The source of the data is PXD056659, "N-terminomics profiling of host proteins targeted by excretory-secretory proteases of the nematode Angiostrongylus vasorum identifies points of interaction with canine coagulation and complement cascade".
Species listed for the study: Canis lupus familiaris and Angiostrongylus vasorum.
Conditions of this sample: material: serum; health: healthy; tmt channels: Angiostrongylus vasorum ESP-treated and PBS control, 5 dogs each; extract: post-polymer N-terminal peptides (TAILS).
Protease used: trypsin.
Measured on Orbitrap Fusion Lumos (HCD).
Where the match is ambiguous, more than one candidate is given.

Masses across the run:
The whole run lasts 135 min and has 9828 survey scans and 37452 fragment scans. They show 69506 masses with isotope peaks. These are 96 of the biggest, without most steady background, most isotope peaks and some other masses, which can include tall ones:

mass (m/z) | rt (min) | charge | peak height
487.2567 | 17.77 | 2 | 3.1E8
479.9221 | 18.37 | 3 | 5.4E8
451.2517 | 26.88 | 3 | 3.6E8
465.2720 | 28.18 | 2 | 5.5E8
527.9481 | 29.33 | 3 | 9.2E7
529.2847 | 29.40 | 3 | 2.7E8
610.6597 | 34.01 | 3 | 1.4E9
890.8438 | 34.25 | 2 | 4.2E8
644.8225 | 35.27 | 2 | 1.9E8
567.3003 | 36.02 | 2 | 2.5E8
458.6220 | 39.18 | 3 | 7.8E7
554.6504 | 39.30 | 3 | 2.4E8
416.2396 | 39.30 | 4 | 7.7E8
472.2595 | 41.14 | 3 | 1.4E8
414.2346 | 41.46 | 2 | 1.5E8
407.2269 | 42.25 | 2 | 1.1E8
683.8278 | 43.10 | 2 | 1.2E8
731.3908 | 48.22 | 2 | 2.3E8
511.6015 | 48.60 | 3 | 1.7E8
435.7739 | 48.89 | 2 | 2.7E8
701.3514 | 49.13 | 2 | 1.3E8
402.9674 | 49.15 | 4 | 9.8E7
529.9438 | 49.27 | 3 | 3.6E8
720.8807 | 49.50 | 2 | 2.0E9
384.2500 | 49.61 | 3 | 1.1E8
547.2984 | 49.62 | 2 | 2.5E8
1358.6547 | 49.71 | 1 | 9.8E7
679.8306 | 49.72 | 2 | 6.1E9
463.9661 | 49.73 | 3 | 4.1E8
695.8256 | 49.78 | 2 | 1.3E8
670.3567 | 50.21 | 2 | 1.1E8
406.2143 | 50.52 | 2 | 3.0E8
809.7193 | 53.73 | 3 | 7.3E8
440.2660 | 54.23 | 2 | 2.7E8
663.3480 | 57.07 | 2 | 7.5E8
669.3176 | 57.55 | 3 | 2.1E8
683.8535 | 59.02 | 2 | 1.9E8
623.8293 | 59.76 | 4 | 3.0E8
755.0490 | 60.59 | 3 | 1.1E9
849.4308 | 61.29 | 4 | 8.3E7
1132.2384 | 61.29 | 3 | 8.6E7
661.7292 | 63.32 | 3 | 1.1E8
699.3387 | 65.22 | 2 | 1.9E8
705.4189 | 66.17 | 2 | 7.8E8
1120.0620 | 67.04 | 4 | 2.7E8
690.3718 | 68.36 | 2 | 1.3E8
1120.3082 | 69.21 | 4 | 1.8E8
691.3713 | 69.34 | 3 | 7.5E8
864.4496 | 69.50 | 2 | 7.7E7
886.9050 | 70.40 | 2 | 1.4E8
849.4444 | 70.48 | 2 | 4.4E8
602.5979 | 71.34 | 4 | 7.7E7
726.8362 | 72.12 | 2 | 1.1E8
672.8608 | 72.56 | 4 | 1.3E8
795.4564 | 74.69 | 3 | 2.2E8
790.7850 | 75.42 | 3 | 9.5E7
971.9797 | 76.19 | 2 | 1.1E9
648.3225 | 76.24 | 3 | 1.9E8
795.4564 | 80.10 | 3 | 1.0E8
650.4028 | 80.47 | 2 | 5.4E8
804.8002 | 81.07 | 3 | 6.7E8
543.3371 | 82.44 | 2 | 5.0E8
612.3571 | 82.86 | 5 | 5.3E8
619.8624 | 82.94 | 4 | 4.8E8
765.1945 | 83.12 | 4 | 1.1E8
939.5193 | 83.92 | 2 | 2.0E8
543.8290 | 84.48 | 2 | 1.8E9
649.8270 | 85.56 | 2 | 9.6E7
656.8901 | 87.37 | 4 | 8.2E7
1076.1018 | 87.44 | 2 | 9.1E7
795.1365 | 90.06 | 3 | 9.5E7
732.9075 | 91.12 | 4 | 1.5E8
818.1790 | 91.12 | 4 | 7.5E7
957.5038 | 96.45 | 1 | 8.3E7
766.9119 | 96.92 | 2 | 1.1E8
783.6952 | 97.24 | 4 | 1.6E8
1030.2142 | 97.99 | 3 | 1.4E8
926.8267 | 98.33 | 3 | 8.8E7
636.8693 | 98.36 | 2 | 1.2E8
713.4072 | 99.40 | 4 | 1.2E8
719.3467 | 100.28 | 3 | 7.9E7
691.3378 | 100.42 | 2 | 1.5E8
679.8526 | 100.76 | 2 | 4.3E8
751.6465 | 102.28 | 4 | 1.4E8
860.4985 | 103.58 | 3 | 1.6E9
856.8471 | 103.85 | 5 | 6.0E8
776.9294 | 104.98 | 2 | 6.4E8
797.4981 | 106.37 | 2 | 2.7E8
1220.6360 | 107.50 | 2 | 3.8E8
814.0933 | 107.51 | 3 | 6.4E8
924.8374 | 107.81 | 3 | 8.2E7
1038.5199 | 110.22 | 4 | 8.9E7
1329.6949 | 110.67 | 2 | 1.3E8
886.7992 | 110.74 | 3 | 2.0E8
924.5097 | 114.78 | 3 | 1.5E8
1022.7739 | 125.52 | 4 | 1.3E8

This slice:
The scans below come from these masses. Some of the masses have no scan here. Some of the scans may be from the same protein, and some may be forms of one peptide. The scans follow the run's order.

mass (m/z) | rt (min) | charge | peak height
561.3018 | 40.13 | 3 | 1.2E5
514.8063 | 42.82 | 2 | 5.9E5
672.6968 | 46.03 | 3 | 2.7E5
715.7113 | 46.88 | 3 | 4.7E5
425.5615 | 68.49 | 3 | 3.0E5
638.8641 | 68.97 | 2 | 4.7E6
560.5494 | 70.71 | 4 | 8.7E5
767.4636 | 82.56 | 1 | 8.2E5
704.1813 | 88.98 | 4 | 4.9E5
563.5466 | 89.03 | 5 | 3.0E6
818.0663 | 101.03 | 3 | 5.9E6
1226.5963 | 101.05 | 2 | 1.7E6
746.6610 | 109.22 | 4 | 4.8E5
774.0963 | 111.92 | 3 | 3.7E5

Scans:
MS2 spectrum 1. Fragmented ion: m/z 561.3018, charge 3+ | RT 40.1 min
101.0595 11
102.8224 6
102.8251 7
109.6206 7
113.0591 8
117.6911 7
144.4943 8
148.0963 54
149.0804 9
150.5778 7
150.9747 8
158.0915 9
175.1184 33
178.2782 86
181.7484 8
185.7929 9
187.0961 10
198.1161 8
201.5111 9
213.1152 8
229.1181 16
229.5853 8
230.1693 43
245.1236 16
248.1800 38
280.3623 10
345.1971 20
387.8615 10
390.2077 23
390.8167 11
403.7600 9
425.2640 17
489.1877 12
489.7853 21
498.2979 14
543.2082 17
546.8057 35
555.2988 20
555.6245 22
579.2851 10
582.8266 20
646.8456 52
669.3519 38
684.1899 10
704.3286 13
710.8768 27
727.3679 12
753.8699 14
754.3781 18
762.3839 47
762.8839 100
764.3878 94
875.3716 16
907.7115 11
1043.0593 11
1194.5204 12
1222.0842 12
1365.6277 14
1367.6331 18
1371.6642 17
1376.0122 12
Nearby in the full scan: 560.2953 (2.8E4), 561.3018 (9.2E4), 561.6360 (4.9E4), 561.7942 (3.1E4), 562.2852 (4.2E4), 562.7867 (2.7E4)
Matched peaks: 175.1184 [y1 +R], 390.2077 [y3 +QS], 704.3286 [y6 +NAE], 669.3519 [y9^2 +FK[TMT6plex]E], 345.1971 [b1 +[TMT6plex]-D], 425.2640 [b3^2 +FK[TMT6plex]], 489.7853 [b4^2 +E], 546.8057 [b5^2 +N], 646.8456 [b7^2 +AE], 710.8768 [b8^2 +Q], 158.0915 [y1-NH3], 245.1236 [y2-NH3], 187.0961 [y3-NH3^2], 555.2988 [precursor-H2O^3], 555.6245 [precursor-NH3^3], 230.1693 [whole tag]
Ranked matches: {"[TMT6plex]-DFK[TMT6plex]ENAEQSR": 0.99}

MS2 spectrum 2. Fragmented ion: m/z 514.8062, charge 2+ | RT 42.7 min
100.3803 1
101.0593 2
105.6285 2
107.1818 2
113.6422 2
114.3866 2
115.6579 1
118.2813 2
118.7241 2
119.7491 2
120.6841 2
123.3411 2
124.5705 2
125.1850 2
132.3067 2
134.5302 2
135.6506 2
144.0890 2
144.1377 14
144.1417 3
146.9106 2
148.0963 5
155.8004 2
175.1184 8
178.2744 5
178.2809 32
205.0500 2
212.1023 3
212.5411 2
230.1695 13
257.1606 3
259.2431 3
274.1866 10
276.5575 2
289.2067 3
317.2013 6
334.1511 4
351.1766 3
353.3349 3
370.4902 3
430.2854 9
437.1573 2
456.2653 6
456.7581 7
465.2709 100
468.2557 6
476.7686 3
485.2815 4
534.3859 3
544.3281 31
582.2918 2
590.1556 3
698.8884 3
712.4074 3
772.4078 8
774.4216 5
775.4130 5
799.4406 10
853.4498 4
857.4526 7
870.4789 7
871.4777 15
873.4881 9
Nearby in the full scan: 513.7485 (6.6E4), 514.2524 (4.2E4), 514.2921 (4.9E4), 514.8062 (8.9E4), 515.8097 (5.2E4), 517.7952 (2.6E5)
Matched peaks: 274.1866 [y2 +RV], 485.2815 [y4 +PN], 712.4074 [y6 +LN], 317.2013 [b1 +[TMT6plex]-S], 430.2854 [b2 +L], 544.3281 [b3 +N], 456.2653 [b6^2 +PNR], 257.1606 [y2-NH3], 468.2557 [y4-NH3], 582.2918 [y5-NH3], 289.2067 [a1], 230.1695 [whole tag]
Ranked matches: {"[TMT6plex]-SLNPNRV": 0.95}

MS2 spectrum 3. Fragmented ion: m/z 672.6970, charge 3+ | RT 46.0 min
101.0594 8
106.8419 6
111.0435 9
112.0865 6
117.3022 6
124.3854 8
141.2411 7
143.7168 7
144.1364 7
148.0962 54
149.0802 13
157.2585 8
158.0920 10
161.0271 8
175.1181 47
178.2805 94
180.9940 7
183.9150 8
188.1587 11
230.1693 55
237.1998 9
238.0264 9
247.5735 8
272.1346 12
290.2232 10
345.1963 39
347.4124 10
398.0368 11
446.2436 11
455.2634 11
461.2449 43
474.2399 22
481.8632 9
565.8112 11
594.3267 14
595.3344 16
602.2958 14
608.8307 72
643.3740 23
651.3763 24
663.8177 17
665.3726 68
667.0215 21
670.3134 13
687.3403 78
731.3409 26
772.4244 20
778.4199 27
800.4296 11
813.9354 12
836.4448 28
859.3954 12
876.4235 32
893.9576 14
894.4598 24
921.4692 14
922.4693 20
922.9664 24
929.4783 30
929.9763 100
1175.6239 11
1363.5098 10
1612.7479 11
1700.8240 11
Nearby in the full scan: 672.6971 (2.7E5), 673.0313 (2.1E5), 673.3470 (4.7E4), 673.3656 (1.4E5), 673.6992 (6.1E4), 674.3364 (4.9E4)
Matched peaks: 175.1181 [y1 +R], 461.2449 [y4 +ATN], 687.3403 [y6 +PE], 800.4296 [y7 +I], 643.3740 [y9^2 +QK[TMT6plex]], 836.4448 [y13^2], 345.1963 [b1 +[TMT6plex]-D], 474.2399 [b2 +E], 602.2958 [b4 +GA], 731.3409 [b5 +E], 859.3954 [b6 +Q], 608.8307 [b7^2 +K[TMT6plex]], 665.3726 [b8^2 +I], 778.4199 [b10^2 +PE], 813.9354 [b11^2 +A], 158.0920 [y1-NH3], 272.1346 [y2-NH3], 670.3134 [y6-NH3], 446.2436 [a2], 667.0215 [precursor-NH3^3], 112.0865 [R-NH3 immonium], 230.1693 [whole tag]
Ranked matches: {"[TMT6plex]-DEGAEQK[TMT6plex]IPEATNR": 0.99}

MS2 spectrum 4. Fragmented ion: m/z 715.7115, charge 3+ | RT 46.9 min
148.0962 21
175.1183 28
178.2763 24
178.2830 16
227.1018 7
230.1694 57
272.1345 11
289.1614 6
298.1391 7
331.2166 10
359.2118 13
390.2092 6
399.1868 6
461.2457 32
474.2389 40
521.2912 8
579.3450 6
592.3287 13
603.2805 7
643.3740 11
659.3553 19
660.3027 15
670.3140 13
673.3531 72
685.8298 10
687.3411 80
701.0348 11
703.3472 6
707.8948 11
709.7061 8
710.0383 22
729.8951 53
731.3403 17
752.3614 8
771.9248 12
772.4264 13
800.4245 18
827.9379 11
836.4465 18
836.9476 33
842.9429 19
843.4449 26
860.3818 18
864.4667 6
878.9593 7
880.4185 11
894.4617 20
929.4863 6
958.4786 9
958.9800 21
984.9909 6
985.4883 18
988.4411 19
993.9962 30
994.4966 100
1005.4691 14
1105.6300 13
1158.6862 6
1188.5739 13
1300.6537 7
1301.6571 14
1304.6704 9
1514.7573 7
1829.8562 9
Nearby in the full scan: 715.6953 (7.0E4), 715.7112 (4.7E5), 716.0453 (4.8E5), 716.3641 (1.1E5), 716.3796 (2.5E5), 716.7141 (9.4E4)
Against scan 3, this peptide measures about 129.04 Da heavier. Recurring here: scan 3's y1, y4, y6, y7, y9^2 and y13^2. Shifted by that mass: that scan's b1 to 474.2389 (b2 here), b2 to 603.2805 (b3 here), b4 to 731.3403 (b5 here), b5 to 860.3818 (b6 here), b6 to 988.4411 (b7 here).
Matched peaks: 175.1183 [y1 +R], 289.1614 [y2 +N], 390.2092 [y3 +T], 461.2457 [y4 +A], 687.3411 [y6 +PE], 800.4245 [y7 +I], 579.3450 [y8^2 +K[TMT6plex]], 643.3740 [y9^2 +Q], 707.8948 [y10^2 +E], 771.9248 [y12^2 +GA], 836.4465 [y13^2 +E], 359.2118 [b1 +[TMT6plex]-E], 474.2389 [b2 +D], 603.2805 [b3 +E], 660.3027 [b4 +G], 731.3403 [b5 +A], 860.3818 [b6 +E], 988.4411 [b7 +Q], 673.3531 [b8^2 +K[TMT6plex]], 729.8951 [b9^2 +I], 842.9429 [b11^2 +PE], 272.1345 [y2-NH3], 670.3140 [y6-NH3], 827.9379 [y13-NH3^2], 331.2166 [a1], 703.3472 [a5], 709.7061 [precursor-H2O^3], 710.0383 [precursor-NH3^3], 227.1018 [PE internal], 298.1391 [PEA internal], 399.1868 [PEAT internal], 230.1694 [whole tag], 772.4264 [y12^2 isotope], 836.9476 [y13^2 isotope], 843.4449 [b11^2 isotope]
Ranked matches: {"[TMT6plex]-EDEGAEQK[TMT6plex]IPEATNR": 0.99}

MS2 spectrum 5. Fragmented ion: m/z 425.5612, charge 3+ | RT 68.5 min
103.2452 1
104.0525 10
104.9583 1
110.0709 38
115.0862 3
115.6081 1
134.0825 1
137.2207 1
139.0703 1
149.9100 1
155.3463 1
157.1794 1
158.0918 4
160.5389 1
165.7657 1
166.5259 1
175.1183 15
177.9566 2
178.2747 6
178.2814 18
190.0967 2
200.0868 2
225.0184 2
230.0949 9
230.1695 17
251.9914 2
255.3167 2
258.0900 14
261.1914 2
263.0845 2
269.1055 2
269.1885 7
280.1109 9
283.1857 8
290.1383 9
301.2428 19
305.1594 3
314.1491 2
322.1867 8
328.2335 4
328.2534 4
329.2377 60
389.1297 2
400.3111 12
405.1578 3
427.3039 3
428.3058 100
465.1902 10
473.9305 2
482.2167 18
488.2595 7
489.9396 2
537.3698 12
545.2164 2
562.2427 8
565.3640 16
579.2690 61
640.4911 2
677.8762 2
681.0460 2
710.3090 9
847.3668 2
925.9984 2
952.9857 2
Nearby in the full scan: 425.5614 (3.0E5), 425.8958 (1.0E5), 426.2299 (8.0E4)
Matched peaks: 175.1183 [y1 +R], 322.1867 [y2 +F], 482.2167 [y3 +C[Carbamidomethyl]], 579.2690 [y4 +P], 290.1383 [y4^2], 710.3090 [y5 +M], 847.3668 [y6 +H], 329.2377 [b1 +[TMT6plex]-V], 428.3058 [b2 +V], 565.3640 [b3 +H], 283.1857 [b3^2], 158.0918 [y1-NH3], 305.1594 [y2-NH3], 465.1902 [y3-NH3], 562.2427 [y4-NH3], 301.2428 [a1], 400.3111 [a2], 537.3698 [a3], 230.0949 [PC[Carbamidomethyl]-CO internal], 258.0900 [PC[Carbamidomethyl] internal], 269.1055 [HM internal], 389.1297 [MPC[Carbamidomethyl] internal], 405.1578 [PC[Carbamidomethyl]F internal], 104.0525 [M immonium], 110.0709 [H immonium], 230.1695 [whole tag]
Ranked matches: {"[TMT6plex]-VVHMPC[Carbamidomethyl]FR": 0.99}

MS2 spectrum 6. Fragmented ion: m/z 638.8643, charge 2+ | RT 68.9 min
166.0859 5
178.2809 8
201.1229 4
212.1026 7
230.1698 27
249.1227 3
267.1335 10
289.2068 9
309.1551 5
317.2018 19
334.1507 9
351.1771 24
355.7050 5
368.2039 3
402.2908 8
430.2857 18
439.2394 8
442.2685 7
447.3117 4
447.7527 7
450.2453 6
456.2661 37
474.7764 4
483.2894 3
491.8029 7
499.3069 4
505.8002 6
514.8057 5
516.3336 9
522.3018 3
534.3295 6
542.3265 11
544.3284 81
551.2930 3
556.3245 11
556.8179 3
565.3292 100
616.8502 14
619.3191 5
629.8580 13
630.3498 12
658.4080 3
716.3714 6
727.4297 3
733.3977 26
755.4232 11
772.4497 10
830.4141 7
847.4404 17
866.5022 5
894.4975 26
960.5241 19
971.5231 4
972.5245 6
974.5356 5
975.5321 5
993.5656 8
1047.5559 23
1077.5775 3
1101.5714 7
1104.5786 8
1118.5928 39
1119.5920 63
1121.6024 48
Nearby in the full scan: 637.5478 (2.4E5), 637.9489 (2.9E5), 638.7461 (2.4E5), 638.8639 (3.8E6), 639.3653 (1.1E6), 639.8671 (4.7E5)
Against scan 2, this peptide measures about 248.12 Da heavier. Shared peaks include scan 2's b1, b2, b3 and b6^2. Moved by the same mass: that scan's y2 to 522.3018 (y4 here), y4 to 733.3977 (y6 here), y6 to 960.5241 (y8 here).
Matched peaks: 166.0859 [y1 +F], 267.1335 [y2 +T], 522.3018 [y4 +RV], 733.3977 [y6 +PN], 847.4404 [y7 +N], 960.5241 [y8 +L], 317.2018 [b1 +[TMT6plex]-S], 430.2857 [b2 +L], 544.3284 [b3 +N], 755.4232 [b5 +PN], 456.2661 [b6^2 +R], 505.8002 [b7^2 +V], 556.3245 [b8^2 +T], 249.1227 [y2-H2O], 619.3191 [y5-NH3], 716.3714 [y6-NH3], 830.4141 [y7-NH3], 894.4975 [b6-NH3], 447.7527 [b6-NH3^2], 993.5656 [b7-NH3], 289.2068 [a1], 402.2908 [a2], 516.3336 [a3], 727.4297 [a5], 629.8580 [precursor-H2O^2], 630.3498 [precursor-NH3^2], 201.1229 [VT internal], 212.1026 [NP internal], 368.2039 [PNR internal], 230.1698 [whole tag]
Ranked matches: {"[TMT6plex]-SLNPNRVTF": 0.99}

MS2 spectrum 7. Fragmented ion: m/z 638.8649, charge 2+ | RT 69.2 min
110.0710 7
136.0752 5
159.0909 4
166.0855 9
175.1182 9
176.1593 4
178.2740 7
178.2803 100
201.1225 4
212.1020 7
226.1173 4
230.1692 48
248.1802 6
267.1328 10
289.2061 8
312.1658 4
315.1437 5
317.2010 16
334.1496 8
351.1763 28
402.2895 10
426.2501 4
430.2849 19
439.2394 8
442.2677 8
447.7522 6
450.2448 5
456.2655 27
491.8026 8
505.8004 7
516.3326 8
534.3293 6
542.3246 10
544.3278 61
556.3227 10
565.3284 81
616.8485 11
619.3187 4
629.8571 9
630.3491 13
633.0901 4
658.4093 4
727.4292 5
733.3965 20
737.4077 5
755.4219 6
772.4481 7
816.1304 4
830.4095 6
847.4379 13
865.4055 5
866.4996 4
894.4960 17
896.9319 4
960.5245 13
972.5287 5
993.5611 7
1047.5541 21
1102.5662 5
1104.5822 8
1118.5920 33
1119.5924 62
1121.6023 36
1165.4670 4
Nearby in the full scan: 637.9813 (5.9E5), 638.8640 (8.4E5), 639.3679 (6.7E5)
The same precursor as scan 6 and at about the same time. Recurring here: that scan's b6^2, b7^2, b8^2, y1, y2, y6, y7 and y8.
Matched peaks: 166.0855 [y1 +F], 267.1328 [y2 +T], 733.3965 [y6], 847.4379 [y7 +N], 960.5245 [y8 +L], 317.2010 [b1 +[TMT6plex]-S], 430.2849 [b2 +L], 544.3278 [b3 +N], 755.4219 [b5 +PN], 456.2655 [b6^2 +R], 505.8004 [b7^2 +V], 556.3227 [b8^2 +T], 619.3187 [y5-NH3], 830.4095 [y7-NH3], 737.4077 [b5-H2O], 894.4960 [b6-NH3], 447.7522 [b6-NH3^2], 993.5611 [b7-NH3], 289.2061 [a1], 402.2895 [a2], 516.3326 [a3], 727.4292 [a5], 629.8571 [precursor-H2O^2], 630.3491 [precursor-NH3^2], 230.1692 [whole tag]
Ranked matches: {"[TMT6plex]-SLNPNRVTF": 0.99}

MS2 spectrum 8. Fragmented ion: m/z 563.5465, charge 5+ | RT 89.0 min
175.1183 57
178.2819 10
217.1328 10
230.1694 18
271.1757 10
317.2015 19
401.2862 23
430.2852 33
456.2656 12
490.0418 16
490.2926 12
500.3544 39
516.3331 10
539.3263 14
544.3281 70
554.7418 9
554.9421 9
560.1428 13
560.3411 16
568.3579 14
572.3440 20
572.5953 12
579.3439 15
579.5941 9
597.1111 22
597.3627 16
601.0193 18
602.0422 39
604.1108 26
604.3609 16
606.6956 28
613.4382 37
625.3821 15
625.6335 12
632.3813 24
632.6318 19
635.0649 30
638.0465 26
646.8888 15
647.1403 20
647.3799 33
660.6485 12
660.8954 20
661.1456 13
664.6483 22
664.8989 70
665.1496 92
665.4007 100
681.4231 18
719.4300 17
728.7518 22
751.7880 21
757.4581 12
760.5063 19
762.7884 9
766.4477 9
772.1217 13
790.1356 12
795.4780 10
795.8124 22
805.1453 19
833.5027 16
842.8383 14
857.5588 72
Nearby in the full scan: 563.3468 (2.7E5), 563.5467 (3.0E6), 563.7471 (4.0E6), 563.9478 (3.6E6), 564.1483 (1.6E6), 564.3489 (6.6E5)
Compared with scan 7, the neutral mass is about 1536.98 Da heavier. Shared peaks include scan 7's b1, b2, b3 and b6^2.
Matched peaks: 175.1183 [y1 +R], 401.2862 [y3 +LI], 500.3544 [y4 +V], 613.4382 [y5 +L], 760.5063 [y6 +F], 857.5588 [y7 +P], 568.3579 [y12^3], 602.0422 [y13^3 +T], 635.0649 [y14^3 +V], 757.4581 [y17^3 +PNR], 795.4780 [y18^3 +N], 317.2015 [b1 +[TMT6plex]-S], 430.2852 [b2 +L], 544.3281 [b3 +N], 456.2656 [b6^2 +PNR], 539.3263 [b10^3], 601.0193 [b12^3 +AN], 772.1217 [b16^3], 805.1453 [b17^3 +V], 842.8383 [b18^3 +L], 271.1757 [y2-NH3], 516.3331 [a3], 560.1428 [precursor-NH3^5], 230.1694 [whole tag], 560.3411 [precursor-NH3^5 isotope], 795.8124 [y18^3 isotope]
Ranked matches: {"[TMT6plex]-SLNPNRVTFK[TMT6plex]ANRPFLVLIR": 0.99}

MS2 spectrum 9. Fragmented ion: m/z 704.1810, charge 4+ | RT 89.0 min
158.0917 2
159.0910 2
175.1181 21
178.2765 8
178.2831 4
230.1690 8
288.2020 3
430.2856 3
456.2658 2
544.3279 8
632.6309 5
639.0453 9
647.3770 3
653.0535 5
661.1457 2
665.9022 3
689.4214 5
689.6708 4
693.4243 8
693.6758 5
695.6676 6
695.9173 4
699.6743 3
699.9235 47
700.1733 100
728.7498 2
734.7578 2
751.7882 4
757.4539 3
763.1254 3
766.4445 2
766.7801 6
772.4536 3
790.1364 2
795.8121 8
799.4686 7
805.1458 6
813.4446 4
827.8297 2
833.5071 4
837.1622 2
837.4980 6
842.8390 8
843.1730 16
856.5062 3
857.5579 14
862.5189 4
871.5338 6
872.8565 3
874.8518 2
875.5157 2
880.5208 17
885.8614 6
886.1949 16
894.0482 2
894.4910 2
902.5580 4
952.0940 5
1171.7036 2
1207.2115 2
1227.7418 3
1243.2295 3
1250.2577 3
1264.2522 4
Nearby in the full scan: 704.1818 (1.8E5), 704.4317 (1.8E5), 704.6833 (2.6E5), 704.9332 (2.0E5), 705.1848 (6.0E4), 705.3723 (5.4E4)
The same neutral mass as scan 8, in a different charge state and at about the same time. Recurring here: scan 8's b2, b3, b6^2, b17^3, b18^3, y1 and y7.
Matched peaks: 175.1181 [y1 +R], 288.2020 [y2 +I], 857.5579 [y7], 902.5580 [y13^2], 952.0940 [y14^2 +V], 430.2856 [b2 +[TMT6plex]-SL], 544.3279 [b3 +N], 456.2658 [b6^2 +PNR], 653.0535 [b13^3], 1207.2115 [b17^2], 805.1458 [b17^3], 842.8390 [b18^3 +L], 158.0917 [y1-NH3], 894.0482 [y13-NH3^2], 894.4910 [b6-NH3], 699.6743 [precursor-H2O^4], 699.9235 [precursor-NH3^4], 230.1690 [whole tag], 700.1733 [precursor-NH3^4 isotope], 843.1730 [b18^3 isotope]
Ranked matches: {"[TMT6plex]-SLNPNRVTFK[TMT6plex]ANRPFLVLIR": 0.90}

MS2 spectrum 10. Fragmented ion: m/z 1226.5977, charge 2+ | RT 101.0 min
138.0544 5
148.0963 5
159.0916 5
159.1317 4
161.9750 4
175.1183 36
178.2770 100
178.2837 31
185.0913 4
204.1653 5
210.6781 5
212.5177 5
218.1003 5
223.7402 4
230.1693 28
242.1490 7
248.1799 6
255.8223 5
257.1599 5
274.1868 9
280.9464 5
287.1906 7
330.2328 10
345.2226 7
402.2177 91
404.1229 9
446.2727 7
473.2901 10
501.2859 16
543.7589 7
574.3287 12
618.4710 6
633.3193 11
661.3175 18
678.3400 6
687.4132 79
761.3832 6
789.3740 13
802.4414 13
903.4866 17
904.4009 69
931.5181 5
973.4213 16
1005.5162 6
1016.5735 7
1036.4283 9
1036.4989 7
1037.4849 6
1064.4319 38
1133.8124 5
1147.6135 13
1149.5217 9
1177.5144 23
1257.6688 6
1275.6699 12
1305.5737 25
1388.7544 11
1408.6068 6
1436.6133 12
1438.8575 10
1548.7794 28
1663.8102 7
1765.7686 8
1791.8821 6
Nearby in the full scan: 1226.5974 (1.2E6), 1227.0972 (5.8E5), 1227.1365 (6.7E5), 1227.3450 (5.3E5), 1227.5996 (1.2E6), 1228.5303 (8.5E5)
Matched peaks: 175.1183 [y1 +R], 274.1868 [y2 +V], 345.2226 [y3 +A], 446.2727 [y4 +T], 574.3287 [y5 +Q], 687.4132 [y6 +I], 802.4414 [y7 +D], 903.4866 [y8 +T], 1016.5735 [y9 +I], 1147.6135 [y10 +M], 1275.6699 [y11 +Q], 1388.7544 [y12 +I], 1548.7794 [y13 +C[Carbamidomethyl]], 1663.8102 [y14 +D], 1791.8821 [y15 +Q], 287.1906 [b1 +[TMT6plex]-G], 402.2177 [b2 +D], 501.2859 [b3 +V], 661.3175 [b4 +C[Carbamidomethyl]], 789.3740 [b5 +Q], 904.4009 [b6 +D], 1064.4319 [b7 +C[Carbamidomethyl]], 1177.5144 [b8 +I], 1305.5737 [b9 +Q], 1436.6133 [b10 +M], 1765.7686 [b13 +ITD], 257.1599 [y2-NH3], 1257.6688 [y11-H2O], 473.2901 [a3], 633.3193 [a4], 761.3832 [a5], 1149.5217 [a8], 242.1490 [IQ internal], 404.1229 [C[Carbamidomethyl]QD internal], 230.1693 [whole tag]
Ranked matches: {"[TMT6plex]-GDVC[Carbamidomethyl]QDC[Carbamidomethyl]IQMITDIQTAVR": 0.99}

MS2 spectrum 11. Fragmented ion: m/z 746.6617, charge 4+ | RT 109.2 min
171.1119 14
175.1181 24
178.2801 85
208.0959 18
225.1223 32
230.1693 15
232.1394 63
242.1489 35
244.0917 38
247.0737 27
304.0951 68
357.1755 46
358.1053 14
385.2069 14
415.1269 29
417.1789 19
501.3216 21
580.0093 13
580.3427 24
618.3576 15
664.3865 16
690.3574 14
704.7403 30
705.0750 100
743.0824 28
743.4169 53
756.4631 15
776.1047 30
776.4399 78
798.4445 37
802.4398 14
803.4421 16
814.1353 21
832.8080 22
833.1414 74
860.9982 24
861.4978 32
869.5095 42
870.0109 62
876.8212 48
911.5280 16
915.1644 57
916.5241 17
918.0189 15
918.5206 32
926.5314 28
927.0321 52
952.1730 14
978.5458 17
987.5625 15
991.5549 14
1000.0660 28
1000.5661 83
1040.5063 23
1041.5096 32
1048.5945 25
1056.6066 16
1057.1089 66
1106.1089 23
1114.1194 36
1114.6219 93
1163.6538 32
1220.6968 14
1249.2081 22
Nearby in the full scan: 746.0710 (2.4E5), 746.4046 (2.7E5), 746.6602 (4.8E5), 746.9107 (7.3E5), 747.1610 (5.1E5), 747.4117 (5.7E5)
Matched peaks: 175.1181 [y1 +R], 232.1394 [y2 +G], 798.4445 [y8], 911.5280 [y9 +L], 756.4631 [y12^2 +K[TMT6plex]SR], 869.5095 [y14^2 +PE], 580.0093 [y14^3], 926.5314 [y15^2 +N], 1000.0660 [y16^2 +F], 1056.6066 [y17^2 +L], 704.7403 [y17^3], 1114.1194 [y18^2 +D], 743.0824 [y18^3], 1163.6538 [y19^2 +V], 776.1047 [y19^3], 832.8080 [y21^3 +GL], 242.1489 [b2 +LQ], 357.1755 [b3 +D], 860.9982 [y14-NH3^2], 918.0189 [y15-NH3^2], 991.5549 [y16-NH3^2], 225.1223 [b2-NH3], 304.0951 [DMG internal], 385.2069 [GLVD internal], 417.1789 [DMGL internal], 230.1693 [whole tag], 580.3427 [y14^3 isotope], 743.4169 [y18^3 isotope], 776.4399 [y19^3 isotope], 861.4978 [y14-NH3^2 isotope], 870.0109 [y14^2 isotope], 918.5206 [y15-NH3^2 isotope], 927.0321 [y15^2 isotope], 1114.6219 [y18^2 isotope]
Ranked matches: {"LQDMGLVDLFNPEK[TMT6plex]SRLPGIVAEGR": 0.99}

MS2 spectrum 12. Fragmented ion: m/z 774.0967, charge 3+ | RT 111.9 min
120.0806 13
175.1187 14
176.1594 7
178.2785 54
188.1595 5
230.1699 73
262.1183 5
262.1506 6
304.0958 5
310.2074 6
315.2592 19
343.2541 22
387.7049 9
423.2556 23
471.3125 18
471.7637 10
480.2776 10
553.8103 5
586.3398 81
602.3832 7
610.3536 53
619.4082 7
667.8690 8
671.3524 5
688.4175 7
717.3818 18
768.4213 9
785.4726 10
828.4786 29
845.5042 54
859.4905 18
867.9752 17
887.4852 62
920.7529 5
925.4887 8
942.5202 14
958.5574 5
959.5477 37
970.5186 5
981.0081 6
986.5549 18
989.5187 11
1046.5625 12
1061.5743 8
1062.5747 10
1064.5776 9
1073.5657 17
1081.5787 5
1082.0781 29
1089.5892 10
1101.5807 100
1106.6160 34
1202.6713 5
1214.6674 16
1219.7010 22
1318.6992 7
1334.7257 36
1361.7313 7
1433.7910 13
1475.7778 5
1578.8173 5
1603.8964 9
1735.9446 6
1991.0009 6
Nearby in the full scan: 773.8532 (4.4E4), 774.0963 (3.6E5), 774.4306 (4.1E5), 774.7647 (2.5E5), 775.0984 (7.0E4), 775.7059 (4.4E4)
Matched peaks: 175.1187 [y1 +R], 262.1506 [y2 +S], 619.4082 [y3 +K[TMT6plex]], 310.2074 [y3^2], 845.5042 [y5 +PE], 423.2556 [y5^2], 959.5477 [y6 +N], 480.2776 [y6^2], 1106.6160 [y7 +F], 553.8103 [y7^2], 1219.7010 [y8 +L], 610.3536 [y8^2], 1334.7257 [y9 +D], 667.8690 [y9^2], 1433.7910 [y10 +V], 1603.8964 [y12 +GL], 867.9752 [y13^2 +M], 925.4887 [y14^2 +D], 989.5187 [y15^2 +Q], 343.2541 [b1 +[TMT6plex]-L], 471.3125 [b2 +Q], 586.3398 [b3 +D], 717.3818 [b4 +M], 887.4852 [b6 +GL], 986.5549 [b7 +V], 1101.5807 [b8 +D], 1214.6674 [b9 +L], 1361.7313 [b10 +F], 1475.7778 [b11 +N], 602.3832 [y3-NH3], 828.4786 [y5-NH3], 942.5202 [y6-NH3], 471.7637 [y6-NH3^2], 1089.5892 [y7-NH3], 1202.6713 [y8-NH3], 981.0081 [y15-NH3^2], 1064.5776 [b15-H2O^2], 315.2592 [a1], 859.4905 [a6], 958.5574 [a7], 768.4213 [precursor-NH3^3], 262.1183 [FN internal], 304.0958 [DMG internal], 120.0806 [F immonium], 230.1699 [whole tag]
Ranked matches: {"[TMT6plex]-LQDMGLVDLFNPEK[TMT6plex]SR": 0.99}

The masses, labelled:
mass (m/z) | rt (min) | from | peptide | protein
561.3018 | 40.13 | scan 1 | [TMT6plex]-DFK[TMT6plex]ENAEQSR | Antithrombin-III (A0A8C0M2D1)
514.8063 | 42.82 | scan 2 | [TMT6plex]-SLNPNRV | Antithrombin-III (A0A8C0M2D1)
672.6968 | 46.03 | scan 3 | [TMT6plex]-DEGAEQK[TMT6plex]IPEATNR | Antithrombin-III (A0A8C0M2D1)
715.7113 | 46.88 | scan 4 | [TMT6plex]-EDEGAEQK[TMT6plex]IPEATNR | Antithrombin-III (A0A8C0M2D1)
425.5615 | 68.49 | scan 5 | [TMT6plex]-VVHMPC[Carbamidomethyl]FR | Antithrombin-III (A0A8C0M2D1)
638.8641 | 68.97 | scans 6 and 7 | [TMT6plex]-SLNPNRVTF | Antithrombin-III (A0A8C0M2D1)
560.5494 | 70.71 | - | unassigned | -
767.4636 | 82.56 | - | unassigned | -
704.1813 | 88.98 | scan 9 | [TMT6plex]-SLNPNRVTFK[TMT6plex]ANRPFLVLIR | Antithrombin-III (A0A8C0M2D1)
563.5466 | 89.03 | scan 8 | [TMT6plex]-SLNPNRVTFK[TMT6plex]ANRPFLVLIR | Antithrombin-III (A0A8C0M2D1)
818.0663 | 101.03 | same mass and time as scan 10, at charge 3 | [TMT6plex]-GDVC[Carbamidomethyl]QDC[Carbamidomethyl]IQMITDIQTAVR | Prosaposin (A0A8C0N508)
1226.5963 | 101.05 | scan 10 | [TMT6plex]-GDVC[Carbamidomethyl]QDC[Carbamidomethyl]IQMITDIQTAVR | Prosaposin (A0A8C0N508)
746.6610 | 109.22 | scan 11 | LQDMGLVDLFNPEK[TMT6plex]SRLPGIVAEGR | Antithrombin-III (A0A8C0M2D1)
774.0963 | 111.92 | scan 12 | [TMT6plex]-LQDMGLVDLFNPEK[TMT6plex]SR | Antithrombin-III (A0A8C0M2D1)

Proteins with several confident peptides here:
- Scans 1, 2, 3, 4, 5, 6, 7, 8, 9, 11 and 12: 9 peptides of Antithrombin-III (A0A8C0M2D1, Canis lupus). These scans cover residues 1221-1235, 1363-1372, 1506-1513, 1524-1548 and 1583-1602 of its 1621 residues.